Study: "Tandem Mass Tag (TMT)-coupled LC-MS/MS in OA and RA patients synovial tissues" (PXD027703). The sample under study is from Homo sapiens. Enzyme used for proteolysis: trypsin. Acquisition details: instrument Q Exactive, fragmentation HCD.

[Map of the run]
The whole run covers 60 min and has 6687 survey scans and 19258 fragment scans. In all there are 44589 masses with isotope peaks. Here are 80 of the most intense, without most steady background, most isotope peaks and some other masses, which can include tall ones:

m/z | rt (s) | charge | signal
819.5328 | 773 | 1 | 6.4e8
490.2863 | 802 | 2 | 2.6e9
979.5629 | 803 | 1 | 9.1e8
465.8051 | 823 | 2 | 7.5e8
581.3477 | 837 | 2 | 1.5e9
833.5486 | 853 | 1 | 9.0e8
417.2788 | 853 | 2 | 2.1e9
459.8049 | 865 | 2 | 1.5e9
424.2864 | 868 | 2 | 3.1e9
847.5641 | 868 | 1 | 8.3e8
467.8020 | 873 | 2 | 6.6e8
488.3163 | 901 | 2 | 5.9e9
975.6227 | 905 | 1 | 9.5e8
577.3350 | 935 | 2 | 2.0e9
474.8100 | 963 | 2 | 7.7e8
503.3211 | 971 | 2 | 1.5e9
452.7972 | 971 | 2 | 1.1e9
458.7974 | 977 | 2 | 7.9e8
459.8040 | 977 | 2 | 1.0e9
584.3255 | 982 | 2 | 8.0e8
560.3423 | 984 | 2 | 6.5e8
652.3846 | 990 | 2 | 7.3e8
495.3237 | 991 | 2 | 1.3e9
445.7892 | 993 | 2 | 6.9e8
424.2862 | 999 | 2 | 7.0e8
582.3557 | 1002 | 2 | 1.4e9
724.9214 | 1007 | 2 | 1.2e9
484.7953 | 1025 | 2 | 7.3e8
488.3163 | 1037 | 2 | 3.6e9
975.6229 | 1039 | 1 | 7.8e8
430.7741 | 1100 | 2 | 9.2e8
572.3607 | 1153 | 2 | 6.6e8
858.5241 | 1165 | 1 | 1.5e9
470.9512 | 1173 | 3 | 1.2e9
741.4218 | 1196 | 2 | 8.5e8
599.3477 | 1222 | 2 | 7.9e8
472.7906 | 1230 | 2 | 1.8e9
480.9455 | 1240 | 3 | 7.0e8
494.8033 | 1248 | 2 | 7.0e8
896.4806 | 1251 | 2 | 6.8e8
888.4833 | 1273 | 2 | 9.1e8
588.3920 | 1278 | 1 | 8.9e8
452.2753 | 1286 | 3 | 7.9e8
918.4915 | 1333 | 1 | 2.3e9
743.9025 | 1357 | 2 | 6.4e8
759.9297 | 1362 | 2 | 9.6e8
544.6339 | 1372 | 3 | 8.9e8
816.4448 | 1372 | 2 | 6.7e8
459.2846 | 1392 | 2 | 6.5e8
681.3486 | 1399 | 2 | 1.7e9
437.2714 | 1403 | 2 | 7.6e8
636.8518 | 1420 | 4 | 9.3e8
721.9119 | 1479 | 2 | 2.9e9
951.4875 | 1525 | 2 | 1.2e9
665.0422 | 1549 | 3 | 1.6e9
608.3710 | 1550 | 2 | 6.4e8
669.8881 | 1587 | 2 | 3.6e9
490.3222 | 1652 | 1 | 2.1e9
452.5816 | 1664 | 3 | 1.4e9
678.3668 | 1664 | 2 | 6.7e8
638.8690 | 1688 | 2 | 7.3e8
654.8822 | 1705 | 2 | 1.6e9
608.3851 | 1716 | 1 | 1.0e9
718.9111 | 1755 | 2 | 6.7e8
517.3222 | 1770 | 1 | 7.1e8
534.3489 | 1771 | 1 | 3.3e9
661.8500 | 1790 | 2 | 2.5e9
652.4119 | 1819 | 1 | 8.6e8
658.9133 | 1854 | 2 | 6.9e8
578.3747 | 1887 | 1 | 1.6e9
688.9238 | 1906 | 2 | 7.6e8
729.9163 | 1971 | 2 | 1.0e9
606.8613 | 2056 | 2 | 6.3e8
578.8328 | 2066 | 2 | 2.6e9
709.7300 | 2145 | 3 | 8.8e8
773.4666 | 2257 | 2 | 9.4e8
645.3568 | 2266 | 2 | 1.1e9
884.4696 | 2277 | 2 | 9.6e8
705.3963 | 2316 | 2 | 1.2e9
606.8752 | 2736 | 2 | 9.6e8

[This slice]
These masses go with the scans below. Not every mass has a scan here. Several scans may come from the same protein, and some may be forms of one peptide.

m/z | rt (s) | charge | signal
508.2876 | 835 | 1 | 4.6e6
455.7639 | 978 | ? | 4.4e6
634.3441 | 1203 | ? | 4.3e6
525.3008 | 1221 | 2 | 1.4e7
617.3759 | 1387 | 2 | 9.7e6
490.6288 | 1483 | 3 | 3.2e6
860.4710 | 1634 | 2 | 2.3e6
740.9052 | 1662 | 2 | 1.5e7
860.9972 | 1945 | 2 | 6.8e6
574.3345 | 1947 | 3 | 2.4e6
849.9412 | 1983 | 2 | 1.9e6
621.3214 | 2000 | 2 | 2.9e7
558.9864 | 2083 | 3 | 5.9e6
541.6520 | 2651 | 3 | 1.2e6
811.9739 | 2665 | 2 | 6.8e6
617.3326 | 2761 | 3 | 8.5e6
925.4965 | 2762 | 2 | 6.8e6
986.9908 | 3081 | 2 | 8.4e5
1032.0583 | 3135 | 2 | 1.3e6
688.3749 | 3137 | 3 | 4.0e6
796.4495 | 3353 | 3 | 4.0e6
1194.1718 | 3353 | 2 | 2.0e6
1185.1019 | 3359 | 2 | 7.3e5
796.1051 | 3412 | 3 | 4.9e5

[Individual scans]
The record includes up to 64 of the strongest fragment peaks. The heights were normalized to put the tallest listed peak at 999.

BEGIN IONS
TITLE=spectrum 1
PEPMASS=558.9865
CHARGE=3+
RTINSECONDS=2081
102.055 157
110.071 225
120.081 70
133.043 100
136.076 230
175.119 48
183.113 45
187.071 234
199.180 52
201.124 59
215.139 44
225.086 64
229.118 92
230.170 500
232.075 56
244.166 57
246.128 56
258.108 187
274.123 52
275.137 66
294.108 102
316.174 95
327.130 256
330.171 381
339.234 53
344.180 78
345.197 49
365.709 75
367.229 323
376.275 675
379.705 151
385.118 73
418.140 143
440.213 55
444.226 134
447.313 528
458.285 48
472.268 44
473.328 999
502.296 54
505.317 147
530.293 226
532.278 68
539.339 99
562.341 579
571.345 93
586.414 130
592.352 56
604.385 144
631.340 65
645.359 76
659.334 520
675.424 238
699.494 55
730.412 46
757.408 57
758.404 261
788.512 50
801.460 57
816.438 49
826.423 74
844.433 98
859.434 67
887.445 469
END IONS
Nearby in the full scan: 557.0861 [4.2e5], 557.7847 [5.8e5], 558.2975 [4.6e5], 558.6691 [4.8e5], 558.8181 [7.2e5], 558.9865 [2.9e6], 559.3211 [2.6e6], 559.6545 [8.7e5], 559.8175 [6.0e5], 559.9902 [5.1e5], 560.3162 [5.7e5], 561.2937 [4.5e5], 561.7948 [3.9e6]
Peak labels:
mz,ion
376.275,y1
447.313,y2
562.341,y3
675.424,y4
788.512,y5
367.229,b1
530.293,b2
659.334,b3
330.171,b3^2
758.404,b4
379.705,b4^2
887.445,b5
444.226,b5^2
339.234,a1
502.296,a2
631.340,a3
730.412,a4
187.071,DA internal
201.124,EV-CO internal
229.118,EV internal
102.055,imm. E
110.071,imm. H
136.076,imm. Y
230.170,tag ion
Best match: (tmt)-HYEVEILDAK(tmt)
How sure: 0.99
Next best: none found
From: Very-long-chain enoyl-CoA reductase (TECR, Q9NZ01)

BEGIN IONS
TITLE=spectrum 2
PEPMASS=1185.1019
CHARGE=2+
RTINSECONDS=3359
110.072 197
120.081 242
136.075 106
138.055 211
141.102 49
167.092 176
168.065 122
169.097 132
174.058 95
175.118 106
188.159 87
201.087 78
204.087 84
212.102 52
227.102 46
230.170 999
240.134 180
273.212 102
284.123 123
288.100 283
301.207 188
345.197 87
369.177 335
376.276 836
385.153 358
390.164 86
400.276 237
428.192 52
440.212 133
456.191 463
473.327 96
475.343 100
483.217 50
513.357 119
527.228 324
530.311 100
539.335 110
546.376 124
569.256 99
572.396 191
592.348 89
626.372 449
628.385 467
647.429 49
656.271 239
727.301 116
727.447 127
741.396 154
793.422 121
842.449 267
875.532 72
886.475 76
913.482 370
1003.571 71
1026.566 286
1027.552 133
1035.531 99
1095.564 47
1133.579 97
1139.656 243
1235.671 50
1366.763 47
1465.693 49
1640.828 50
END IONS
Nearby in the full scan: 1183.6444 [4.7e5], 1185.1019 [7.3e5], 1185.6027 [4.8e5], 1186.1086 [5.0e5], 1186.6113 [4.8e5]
Peak labels:
mz,ion
376.276,y1
539.335,y2
626.372,y3
741.396,y4
842.449,y5
913.482,y6
1026.566,y7
1139.656,y8
1366.763,y10
174.058,b1
288.100,b2
385.153,b3
456.191,b4
527.228,b5
656.271,b6
727.301,b7
141.102,PA-CO internal
169.097,PA internal
201.087,AE internal
212.102,NP internal
240.134,PAA internal
369.177,PAAE internal
440.212,PAAEA internal
569.256,PAAEAE internal
120.081,imm. F
136.075,imm. Y
230.170,tag ion
Best match: (ac)-MNPAAEAEFNILLATDSYK(tmt)
How sure: 0.99
Next best: none found
From: Nicotinamide phosphoribosyltransferase (NAMPT, P43490)

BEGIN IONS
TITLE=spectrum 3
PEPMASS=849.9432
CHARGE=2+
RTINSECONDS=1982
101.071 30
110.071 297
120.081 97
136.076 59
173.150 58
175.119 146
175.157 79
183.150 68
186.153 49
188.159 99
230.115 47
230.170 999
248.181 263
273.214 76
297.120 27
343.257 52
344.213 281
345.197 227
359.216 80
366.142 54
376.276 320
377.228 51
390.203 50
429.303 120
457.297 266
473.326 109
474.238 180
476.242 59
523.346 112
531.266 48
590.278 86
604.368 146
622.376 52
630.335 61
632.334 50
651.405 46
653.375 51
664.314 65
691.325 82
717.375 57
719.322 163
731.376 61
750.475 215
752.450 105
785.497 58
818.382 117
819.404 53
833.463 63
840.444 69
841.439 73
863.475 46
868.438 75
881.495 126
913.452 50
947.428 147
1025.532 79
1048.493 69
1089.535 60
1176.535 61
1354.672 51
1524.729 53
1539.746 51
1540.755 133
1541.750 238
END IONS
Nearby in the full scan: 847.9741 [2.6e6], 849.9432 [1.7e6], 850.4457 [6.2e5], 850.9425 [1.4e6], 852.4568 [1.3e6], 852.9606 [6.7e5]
Peak labels:
mz,ion
376.276,y1
523.346,y2
651.405,y3
752.450,y4
881.495,y5
1354.672,y9
345.197,b1
476.242,b2
590.278,b3
719.322,b4
818.382,b5
947.428,b6
1048.493,b7
1176.535,b8
863.475,y5-H2O
691.325,a4
841.439,precursor-NH3^2
101.071,imm. Q
120.081,imm. F
230.170,tag ion
Best match: (tmt)-DMNEVETQFK(tmt)
How sure: 0.99
Next best: none found
From: Endoplasmic reticulum aminopeptidase 1 (ERAP1, Q9NZ08)

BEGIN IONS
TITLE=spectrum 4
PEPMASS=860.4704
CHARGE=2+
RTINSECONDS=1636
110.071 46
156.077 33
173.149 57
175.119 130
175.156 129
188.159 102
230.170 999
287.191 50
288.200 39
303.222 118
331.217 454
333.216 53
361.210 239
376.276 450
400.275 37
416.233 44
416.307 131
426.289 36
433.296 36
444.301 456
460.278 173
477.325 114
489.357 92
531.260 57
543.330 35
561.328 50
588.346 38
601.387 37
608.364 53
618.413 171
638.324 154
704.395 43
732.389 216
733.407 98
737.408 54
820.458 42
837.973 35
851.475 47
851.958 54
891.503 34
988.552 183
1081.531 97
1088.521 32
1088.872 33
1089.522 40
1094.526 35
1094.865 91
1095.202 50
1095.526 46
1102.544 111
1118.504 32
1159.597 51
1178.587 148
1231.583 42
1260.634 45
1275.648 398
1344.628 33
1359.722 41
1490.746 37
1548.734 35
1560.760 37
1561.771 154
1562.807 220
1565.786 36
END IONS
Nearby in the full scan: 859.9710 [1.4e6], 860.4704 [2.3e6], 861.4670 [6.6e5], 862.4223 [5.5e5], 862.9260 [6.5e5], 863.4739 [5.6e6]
Peak labels:
mz,ion
376.276,y1
489.357,y2
618.413,y3
820.458,y5
891.503,y6
988.552,y7
1159.597,y9
1359.722,y11
361.210,b1
460.278,b2
561.328,b3
732.389,b5
1102.544,b9
1231.583,b10
601.387,y3-NH3
333.216,a1
704.395,a5
851.475,precursor-H2O^2
851.958,precursor-NH3^2
230.170,tag ion
Best match: (tmt)-MVTGNPASDEIK(tmt)
How sure: 0.99
Next best: none found
From: von Willebrand factor (VWF, P04275)

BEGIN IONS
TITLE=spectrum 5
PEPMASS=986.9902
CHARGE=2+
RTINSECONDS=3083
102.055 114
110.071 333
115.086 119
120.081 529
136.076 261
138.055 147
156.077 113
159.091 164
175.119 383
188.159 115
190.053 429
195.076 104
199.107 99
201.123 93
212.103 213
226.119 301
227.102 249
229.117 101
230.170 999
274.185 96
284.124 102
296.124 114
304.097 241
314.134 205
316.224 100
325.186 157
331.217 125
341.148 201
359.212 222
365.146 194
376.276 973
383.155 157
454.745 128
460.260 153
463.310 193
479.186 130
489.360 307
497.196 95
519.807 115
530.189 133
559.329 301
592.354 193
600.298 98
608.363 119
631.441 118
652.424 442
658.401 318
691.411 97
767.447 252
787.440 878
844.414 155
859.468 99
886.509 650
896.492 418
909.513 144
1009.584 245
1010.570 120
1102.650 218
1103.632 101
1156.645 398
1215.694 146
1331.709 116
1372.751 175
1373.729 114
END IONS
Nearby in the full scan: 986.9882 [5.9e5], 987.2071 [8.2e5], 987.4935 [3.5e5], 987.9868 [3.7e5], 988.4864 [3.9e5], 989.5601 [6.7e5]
Peak labels:
mz,ion
376.276,y1
489.360,y2
652.424,y3
767.447,y4
896.492,y5
1009.584,y6
1156.645,y7
190.053,b1
304.097,b2
530.189,b4
296.124,PES-H2O internal
314.134,PES internal
341.148,NPE internal
102.055,imm. E
120.081,imm. F
136.076,imm. Y
230.170,tag ion
Best match: (ac)-M(ox)NPESSIFIEDYLK(tmt)
How sure: 0.99
Next best: none found
From: Apolipoprotein L2 (APOL2, Q9BQE5)

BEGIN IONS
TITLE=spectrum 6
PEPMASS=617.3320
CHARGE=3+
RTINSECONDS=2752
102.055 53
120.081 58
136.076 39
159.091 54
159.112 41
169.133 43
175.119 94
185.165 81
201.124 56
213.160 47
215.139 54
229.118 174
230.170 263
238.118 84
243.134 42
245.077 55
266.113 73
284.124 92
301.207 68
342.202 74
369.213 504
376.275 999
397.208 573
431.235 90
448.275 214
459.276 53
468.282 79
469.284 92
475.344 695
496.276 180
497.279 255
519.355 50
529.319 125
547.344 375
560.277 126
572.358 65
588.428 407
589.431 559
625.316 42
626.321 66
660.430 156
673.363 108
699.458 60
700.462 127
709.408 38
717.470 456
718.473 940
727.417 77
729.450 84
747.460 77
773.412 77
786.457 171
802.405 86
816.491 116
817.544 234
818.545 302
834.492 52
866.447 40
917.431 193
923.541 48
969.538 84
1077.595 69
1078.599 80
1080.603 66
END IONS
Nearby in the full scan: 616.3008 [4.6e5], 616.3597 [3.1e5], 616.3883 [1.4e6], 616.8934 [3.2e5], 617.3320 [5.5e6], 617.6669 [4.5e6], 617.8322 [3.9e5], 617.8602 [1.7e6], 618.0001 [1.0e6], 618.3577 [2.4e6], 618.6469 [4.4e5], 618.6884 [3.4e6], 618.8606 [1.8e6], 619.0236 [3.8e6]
Peak labels:
mz,ion
175.119,y1
431.235,y3
560.277,y4
673.363,y5
802.405,y6
917.431,y7
301.207,b1
448.275,b2
547.344,b3
660.430,b4
747.460,b5
834.492,b6
729.450,b5-H2O
102.055,imm. E
120.081,imm. F
230.170,tag ion
Best match: (tmt)-AFVLSSVDELEQQR
How sure: 0.99
Next best: none found
From: von Willebrand factor (VWF, P04275)

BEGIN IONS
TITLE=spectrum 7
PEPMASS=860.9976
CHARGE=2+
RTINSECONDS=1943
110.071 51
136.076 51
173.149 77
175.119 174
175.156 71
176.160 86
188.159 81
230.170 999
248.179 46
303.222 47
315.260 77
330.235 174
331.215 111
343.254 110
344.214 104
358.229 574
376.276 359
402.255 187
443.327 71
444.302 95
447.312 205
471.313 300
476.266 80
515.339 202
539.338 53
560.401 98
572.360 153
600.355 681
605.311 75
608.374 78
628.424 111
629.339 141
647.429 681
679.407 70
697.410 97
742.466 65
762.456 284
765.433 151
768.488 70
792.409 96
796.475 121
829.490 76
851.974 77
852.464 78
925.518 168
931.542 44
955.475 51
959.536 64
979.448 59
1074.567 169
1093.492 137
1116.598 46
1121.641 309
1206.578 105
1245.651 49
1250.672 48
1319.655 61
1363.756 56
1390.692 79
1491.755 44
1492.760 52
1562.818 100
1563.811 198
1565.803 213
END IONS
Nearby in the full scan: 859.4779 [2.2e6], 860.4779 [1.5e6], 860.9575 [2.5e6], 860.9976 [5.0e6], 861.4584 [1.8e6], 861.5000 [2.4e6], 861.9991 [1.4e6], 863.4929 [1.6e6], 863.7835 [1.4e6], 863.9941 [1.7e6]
Peak labels:
mz,ion
376.276,y1
447.312,y2
560.401,y3
647.429,y4
762.456,y5
959.536,b7
1074.567,b8
931.542,a7
230.170,tag ion
Best match: (tmt)-GIDPFSLDSLAK(tmt)
How sure: 0.90
Next best: none found
From: T-complex protein 1 subunit zeta-2 (CCT6B, Q92526)
Apparently also in the isolation window: (tmt)-TALINSTGEEVAMR/2 at m/z 860.96, with y1 175.119, b2 402.255, y4 476.266, b3 515.339, y5 605.311, b4 628.424, b5 742.466, y9 979.448, y10 1093.492, y11 1206.578, b10 1245.651, y12 1319.655, y13 1390.692

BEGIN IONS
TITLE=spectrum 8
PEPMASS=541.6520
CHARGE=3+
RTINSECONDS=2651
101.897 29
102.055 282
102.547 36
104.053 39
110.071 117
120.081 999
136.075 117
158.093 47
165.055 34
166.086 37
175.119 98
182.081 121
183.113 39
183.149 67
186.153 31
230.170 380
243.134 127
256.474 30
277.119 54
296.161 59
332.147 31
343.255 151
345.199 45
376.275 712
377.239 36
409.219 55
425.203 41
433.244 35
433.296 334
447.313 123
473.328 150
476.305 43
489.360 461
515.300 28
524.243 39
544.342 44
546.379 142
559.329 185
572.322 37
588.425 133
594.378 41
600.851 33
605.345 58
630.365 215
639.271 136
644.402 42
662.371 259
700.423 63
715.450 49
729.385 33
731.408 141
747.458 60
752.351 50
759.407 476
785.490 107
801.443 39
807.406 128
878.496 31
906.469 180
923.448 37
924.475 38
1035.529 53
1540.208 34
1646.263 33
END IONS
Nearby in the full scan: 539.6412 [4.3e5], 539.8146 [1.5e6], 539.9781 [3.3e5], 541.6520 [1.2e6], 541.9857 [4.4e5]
Peak labels:
mz,ion
376.275,y1
489.360,y2
588.425,y3
343.255,b1
559.329,b3
630.365,b4
759.407,b5
906.469,b6
1035.529,b7
731.408,a5
277.119,EF internal
102.055,imm. E
120.081,imm. F
230.170,tag ion
Best match: (tmt)-LSEAEFEVLK(tmt)
How sure: 0.99
Next best: none found
From: von Willebrand factor (VWF, P04275)

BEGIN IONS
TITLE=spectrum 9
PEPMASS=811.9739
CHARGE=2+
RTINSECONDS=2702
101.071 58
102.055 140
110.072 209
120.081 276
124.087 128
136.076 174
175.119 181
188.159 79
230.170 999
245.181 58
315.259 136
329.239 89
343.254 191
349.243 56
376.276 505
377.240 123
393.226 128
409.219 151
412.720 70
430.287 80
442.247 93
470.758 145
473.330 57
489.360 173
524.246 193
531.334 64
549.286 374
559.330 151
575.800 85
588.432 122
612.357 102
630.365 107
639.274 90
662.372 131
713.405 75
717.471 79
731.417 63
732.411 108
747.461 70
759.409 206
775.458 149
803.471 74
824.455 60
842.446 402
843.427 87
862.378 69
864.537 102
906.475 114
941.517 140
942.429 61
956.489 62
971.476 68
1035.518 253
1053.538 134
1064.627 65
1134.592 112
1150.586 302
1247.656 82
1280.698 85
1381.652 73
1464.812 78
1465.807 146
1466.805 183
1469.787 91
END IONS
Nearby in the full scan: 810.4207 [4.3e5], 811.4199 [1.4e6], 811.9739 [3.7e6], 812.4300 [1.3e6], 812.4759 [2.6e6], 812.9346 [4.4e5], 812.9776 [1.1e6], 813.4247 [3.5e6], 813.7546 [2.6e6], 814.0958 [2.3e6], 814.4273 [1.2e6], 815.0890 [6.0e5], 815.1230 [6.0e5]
Same neutral mass as scan 8, at another charge. Shared peaks include that scan's b3, b4, b5, b6, b7, y1, y2 and y3.
Peak labels:
mz,ion
376.276,y1
489.360,y2
588.432,y3
717.471,y4
864.537,y5
1064.627,y7
1280.698,y9
343.254,b1
430.287,b2
559.330,b3
630.365,b4
759.409,b5
906.475,b6
1035.518,b7
1134.592,b8
1247.656,b9
612.357,b4-H2O
315.259,a1
531.334,a3
731.417,a5
803.471,precursor-NH3^2
102.055,imm. E
120.081,imm. F
230.170,tag ion
Best match: (tmt)-LSEAEFEVLK(tmt)
How sure: 0.99
Next best: none found
From: von Willebrand factor (VWF, P04275)

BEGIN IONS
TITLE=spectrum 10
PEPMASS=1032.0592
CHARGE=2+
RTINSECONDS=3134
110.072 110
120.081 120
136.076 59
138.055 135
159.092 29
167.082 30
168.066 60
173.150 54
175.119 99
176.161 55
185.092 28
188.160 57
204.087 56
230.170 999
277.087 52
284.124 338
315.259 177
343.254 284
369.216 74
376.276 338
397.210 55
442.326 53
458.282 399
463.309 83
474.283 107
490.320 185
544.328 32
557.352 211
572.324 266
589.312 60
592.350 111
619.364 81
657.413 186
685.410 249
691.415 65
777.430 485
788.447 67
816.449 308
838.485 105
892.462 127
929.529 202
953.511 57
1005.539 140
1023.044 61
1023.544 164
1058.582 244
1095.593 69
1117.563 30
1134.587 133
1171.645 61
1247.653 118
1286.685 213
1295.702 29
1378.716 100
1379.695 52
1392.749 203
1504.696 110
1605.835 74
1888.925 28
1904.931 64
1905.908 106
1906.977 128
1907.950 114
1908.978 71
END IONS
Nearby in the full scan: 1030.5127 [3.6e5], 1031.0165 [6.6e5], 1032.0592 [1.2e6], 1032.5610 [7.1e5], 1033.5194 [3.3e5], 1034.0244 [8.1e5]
Peak labels:
mz,ion
376.276,y1
490.320,y2
619.364,y3
777.430,y5
892.462,y6
1005.539,y7
1134.587,y8
1247.653,y9
1378.716,y10
1605.835,y12
343.254,b1
458.282,b2
572.324,b3
685.410,b4
816.449,b5
929.529,b6
1058.582,b7
1171.645,b8
1286.685,b9
1117.563,y8-NH3
315.259,a1
544.328,a3
657.413,a4
1023.044,precursor-H2O^2
1023.544,precursor-NH3^2
230.170,tag ion
Best match: (tmt)-LDNLMLELDGTENK(tmt)
How sure: 0.99
Next best: none found
From: Gamma-enolase (ENO2, P09104)

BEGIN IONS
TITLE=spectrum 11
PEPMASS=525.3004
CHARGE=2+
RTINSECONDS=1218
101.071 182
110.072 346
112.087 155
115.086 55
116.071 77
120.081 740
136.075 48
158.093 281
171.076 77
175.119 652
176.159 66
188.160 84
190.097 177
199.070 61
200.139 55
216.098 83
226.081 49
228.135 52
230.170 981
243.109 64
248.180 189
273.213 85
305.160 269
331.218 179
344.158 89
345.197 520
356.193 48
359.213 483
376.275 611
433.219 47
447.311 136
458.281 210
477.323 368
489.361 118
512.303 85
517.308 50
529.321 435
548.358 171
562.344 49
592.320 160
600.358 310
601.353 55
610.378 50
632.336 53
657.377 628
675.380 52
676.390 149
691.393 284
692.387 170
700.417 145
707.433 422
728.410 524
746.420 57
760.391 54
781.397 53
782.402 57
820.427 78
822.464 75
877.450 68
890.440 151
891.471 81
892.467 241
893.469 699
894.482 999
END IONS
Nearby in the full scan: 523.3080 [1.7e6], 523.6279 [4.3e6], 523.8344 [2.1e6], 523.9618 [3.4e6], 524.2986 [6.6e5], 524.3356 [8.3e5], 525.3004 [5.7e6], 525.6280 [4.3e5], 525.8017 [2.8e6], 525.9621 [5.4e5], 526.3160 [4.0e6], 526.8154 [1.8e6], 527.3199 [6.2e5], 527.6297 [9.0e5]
Peak labels:
mz,ion
175.119,y1
592.320,y6
691.393,y7
359.213,b1
458.281,b2
529.321,b3
600.358,b4
657.377,b5
728.410,b6
158.093,y1-NH3
305.160,y2-NH3
433.219,y4-NH3
331.218,a1
700.417,a6
112.087,imm. R-NH3
120.081,imm. F
230.170,tag ion
Best match: (tmt)-EVAAGAFR
How sure: 0.99
Next best: none found
From: Chondroadherin (CHAD, O15335)

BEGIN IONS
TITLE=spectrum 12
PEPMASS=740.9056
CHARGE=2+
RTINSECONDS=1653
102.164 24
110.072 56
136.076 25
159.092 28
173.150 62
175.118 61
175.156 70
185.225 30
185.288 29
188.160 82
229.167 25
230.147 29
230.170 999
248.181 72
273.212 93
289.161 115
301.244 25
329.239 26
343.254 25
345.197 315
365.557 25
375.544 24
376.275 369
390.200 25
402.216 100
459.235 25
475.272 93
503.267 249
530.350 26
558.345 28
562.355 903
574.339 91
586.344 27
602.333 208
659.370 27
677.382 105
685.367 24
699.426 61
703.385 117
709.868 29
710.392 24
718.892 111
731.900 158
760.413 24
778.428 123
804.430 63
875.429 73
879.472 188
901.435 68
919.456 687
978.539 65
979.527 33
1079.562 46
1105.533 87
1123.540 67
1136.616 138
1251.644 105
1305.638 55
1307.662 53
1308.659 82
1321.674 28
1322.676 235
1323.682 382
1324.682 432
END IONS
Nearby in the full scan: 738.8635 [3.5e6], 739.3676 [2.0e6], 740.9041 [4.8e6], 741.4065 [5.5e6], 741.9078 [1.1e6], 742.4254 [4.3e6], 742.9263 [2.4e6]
Peak labels:
mz,ion
376.275,y1
562.355,y2
677.382,y3
778.428,y4
879.472,y5
978.539,y6
1136.616,y8
345.197,b1
402.216,b2
503.267,b3
602.333,b4
703.385,b5
804.430,b6
919.456,b7
1105.533,b8
659.370,y3-H2O
760.413,y4-H2O
685.367,b5-H2O
901.435,b7-H2O
475.272,a3
574.339,a4
731.900,precursor-H2O^2
159.092,imm. W
230.170,tag ion
Best match: (tmt)-DGTVTTDWK(tmt)
How sure: 0.99
Next best: none found
From: von Willebrand factor (VWF, P04275)

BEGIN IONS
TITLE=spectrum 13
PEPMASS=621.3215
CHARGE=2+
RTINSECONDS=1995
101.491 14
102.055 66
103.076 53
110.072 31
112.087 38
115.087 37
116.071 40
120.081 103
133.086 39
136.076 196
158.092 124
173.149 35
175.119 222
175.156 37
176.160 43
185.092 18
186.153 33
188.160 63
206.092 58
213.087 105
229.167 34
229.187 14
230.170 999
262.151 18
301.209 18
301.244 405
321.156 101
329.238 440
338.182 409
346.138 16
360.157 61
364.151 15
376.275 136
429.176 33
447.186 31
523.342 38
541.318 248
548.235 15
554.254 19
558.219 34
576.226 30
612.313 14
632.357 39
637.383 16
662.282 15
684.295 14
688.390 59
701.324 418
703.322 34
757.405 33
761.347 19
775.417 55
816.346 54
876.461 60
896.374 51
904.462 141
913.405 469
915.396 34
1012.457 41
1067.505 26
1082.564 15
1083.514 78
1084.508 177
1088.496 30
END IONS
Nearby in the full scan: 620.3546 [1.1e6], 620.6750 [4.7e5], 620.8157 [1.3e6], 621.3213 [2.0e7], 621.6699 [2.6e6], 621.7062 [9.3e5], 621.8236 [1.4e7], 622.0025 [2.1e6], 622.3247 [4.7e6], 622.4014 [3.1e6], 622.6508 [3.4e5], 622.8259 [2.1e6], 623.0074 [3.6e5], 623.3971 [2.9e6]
Peak labels:
mz,ion
175.119,y1
338.182,y2
554.254,y4
701.324,y5
816.346,y6
913.405,y7
329.238,b1
541.318,b3
688.390,b4
775.417,b5
904.462,b6
158.092,y1-NH3
321.156,y2-NH3
684.295,y5-NH3
896.374,y7-NH3
757.405,b5-H2O
301.244,a1
876.461,a6
612.313,precursor-H2O^2
185.092,PD-CO internal
213.087,PD internal
346.138,FSE-H2O internal
360.157,PDF internal
364.151,FSE internal
447.186,PDFS internal
576.226,PDFSE internal
102.055,imm. E
112.087,imm. R-NH3
120.081,imm. F
136.076,imm. Y
230.170,tag ion
Best match: (tmt)-VPDFSEYR
How sure: 0.99
Next best: none found
From: Putative cytochrome b-c1 complex subunit Rieske-like protein 1 (UQCRFS1P1, P0C7P4) (or a close relative)

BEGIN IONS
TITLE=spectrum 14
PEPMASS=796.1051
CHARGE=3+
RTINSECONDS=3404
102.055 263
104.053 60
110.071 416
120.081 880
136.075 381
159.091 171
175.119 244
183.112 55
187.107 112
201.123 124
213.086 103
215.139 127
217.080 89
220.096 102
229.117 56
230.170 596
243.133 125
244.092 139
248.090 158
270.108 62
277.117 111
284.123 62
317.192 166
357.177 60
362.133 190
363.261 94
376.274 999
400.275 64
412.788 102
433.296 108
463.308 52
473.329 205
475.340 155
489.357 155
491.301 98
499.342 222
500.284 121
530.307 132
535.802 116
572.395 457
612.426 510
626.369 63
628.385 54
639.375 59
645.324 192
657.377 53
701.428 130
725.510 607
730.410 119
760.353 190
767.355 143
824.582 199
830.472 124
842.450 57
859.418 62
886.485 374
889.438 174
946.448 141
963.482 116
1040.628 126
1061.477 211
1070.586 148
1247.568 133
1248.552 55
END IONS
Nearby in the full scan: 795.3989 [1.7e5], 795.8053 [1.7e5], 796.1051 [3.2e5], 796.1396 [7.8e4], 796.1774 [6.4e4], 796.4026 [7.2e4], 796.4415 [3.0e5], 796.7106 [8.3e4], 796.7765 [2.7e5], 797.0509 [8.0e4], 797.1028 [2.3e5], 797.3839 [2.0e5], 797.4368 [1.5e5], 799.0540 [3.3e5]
Peak labels:
mz,ion
175.119,y1
317.192,y3
645.324,y7
760.353,y8
859.418,y9
946.448,y10
1061.477,y11
1247.568,y13
400.275,b2
499.342,b3
612.426,b4
725.510,b5
824.582,b6
357.177,VDAA internal
230.170,tag ion
Best match: (tmt)-AVVILVTDVSVDSVDAAADAAR
How sure: 0.99
Next best: none found
From: von Willebrand factor (VWF, P04275)

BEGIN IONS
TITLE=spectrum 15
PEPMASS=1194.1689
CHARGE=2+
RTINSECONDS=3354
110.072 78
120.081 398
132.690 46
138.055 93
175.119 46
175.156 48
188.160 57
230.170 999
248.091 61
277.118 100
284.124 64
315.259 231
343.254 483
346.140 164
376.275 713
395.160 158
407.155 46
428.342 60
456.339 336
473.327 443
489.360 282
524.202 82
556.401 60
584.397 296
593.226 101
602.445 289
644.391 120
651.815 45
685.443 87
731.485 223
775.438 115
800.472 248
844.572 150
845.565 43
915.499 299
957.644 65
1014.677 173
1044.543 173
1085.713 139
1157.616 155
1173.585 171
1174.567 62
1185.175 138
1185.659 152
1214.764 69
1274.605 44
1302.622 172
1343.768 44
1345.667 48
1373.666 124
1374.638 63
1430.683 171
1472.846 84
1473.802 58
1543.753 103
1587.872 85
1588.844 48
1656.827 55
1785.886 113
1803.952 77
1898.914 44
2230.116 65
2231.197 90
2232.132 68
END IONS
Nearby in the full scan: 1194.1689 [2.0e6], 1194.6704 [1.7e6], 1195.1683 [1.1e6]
Peak labels:
mz,ion
376.275,y1
489.360,y2
602.445,y3
731.485,y4
844.572,y5
957.644,y6
1014.677,y7
1085.713,y8
1214.764,y9
1472.846,y11
1587.872,y12
1803.952,y14
343.254,b1
456.339,b2
584.397,b3
685.443,b4
800.472,b5
915.499,b6
1044.543,b7
1173.585,b8
1302.622,b9
1373.666,b10
1430.683,b11
1543.753,b12
1785.886,b14
315.259,a1
428.342,a2
556.401,a3
1345.667,a10
1185.175,precursor-H2O^2
1185.659,precursor-NH3^2
230.170,tag ion
Best match: (tmt)-LLQTDDEEEAGLLELLK(tmt)
How sure: 0.99
Next best: none found
From: Exportin-2 (CSE1L, P55060)

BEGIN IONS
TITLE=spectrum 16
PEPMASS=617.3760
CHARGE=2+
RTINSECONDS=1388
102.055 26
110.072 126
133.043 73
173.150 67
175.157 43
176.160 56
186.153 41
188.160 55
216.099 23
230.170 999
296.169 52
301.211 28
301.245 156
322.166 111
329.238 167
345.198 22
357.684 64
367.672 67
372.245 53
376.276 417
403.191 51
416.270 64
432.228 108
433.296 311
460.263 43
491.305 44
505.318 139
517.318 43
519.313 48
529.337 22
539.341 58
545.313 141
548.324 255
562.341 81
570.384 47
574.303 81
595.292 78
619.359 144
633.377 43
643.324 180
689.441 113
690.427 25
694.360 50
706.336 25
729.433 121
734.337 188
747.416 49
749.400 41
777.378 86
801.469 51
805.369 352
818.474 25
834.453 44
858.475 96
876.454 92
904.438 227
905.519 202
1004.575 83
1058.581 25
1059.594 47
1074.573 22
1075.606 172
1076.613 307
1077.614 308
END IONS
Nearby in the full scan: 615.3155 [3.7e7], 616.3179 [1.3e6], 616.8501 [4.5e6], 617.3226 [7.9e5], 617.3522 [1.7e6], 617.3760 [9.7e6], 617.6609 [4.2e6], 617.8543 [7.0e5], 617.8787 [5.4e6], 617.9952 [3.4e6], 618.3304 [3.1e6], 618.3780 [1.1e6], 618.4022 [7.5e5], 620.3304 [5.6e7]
Peak labels:
mz,ion
376.276,y1
505.318,y2
689.441,y4
818.474,y5
905.519,y6
329.238,b1
416.270,b2
545.313,b3
729.433,b5
858.475,b6
301.245,a1
517.318,a3
102.055,imm. E
230.170,tag ion
Best match: (tmt)-VSEAIEK(tmt)
How sure: 0.95
Next best: none found
From: Isoform 1 of Serine/threonine-protein phosphatase 2A activator (PTPA, Q15257-2)

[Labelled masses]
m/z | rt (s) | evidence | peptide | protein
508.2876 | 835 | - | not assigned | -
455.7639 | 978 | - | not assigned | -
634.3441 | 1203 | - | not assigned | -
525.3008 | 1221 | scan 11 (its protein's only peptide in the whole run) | (tmt)-EVAAGAFR | CHAD (rests on one peptide)
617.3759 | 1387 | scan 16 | (tmt)-VSEAIEK(tmt) | PTPA
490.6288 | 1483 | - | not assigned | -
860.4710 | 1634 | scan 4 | (tmt)-MVTGNPASDEIK(tmt) | VWF
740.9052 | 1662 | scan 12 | (tmt)-DGTVTTDWK(tmt) | VWF
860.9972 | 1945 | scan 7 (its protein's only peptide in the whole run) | (tmt)-GIDPFSLDSLAK(tmt) | CCT6B (rests on one peptide)
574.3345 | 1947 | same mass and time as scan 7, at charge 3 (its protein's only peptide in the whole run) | (tmt)-GIDPFSLDSLAK(tmt) | CCT6B (rests on one peptide)
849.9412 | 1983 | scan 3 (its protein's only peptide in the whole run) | (tmt)-DMNEVETQFK(tmt) | ERAP1 (rests on one peptide)
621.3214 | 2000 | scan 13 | (tmt)-VPDFSEYR | UQCRFS1P1 (or a close relative)
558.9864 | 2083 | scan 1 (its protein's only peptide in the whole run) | (tmt)-HYEVEILDAK(tmt) | TECR (rests on one peptide)
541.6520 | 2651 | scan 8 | (tmt)-LSEAEFEVLK(tmt) | VWF
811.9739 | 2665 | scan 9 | (tmt)-LSEAEFEVLK(tmt) | VWF
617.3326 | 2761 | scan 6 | (tmt)-AFVLSSVDELEQQR | VWF
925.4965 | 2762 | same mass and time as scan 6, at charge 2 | (tmt)-AFVLSSVDELEQQR | VWF
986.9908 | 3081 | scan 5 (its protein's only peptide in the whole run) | (ac)-M(ox)NPESSIFIEDYLK(tmt) | APOL2 (rests on one peptide)
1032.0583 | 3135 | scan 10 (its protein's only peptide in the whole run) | (tmt)-LDNLMLELDGTENK(tmt) | ENO2 (rests on one peptide)
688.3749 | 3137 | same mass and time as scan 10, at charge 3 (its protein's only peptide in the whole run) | (tmt)-LDNLMLELDGTENK(tmt) | ENO2 (rests on one peptide)
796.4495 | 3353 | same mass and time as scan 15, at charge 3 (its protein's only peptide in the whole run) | (tmt)-LLQTDDEEEAGLLELLK(tmt) | CSE1L (rests on one peptide)
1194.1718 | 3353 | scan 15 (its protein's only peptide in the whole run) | (tmt)-LLQTDDEEEAGLLELLK(tmt) | CSE1L (rests on one peptide)
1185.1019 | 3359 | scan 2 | (ac)-MNPAAEAEFNILLATDSYK(tmt) | NAMPT
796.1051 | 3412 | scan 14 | (tmt)-AVVILVTDVSVDSVDAAADAAR | VWF

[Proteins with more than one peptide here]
- Scans 4, 6, 8, 9, 12 and 14: 5 peptides of von Willebrand factor (VWF, P04275). These scans cover residues 1288-1297, 1437-1450, 1606-1617, 1795-1816 and 2100-2108 of its 2813 residues.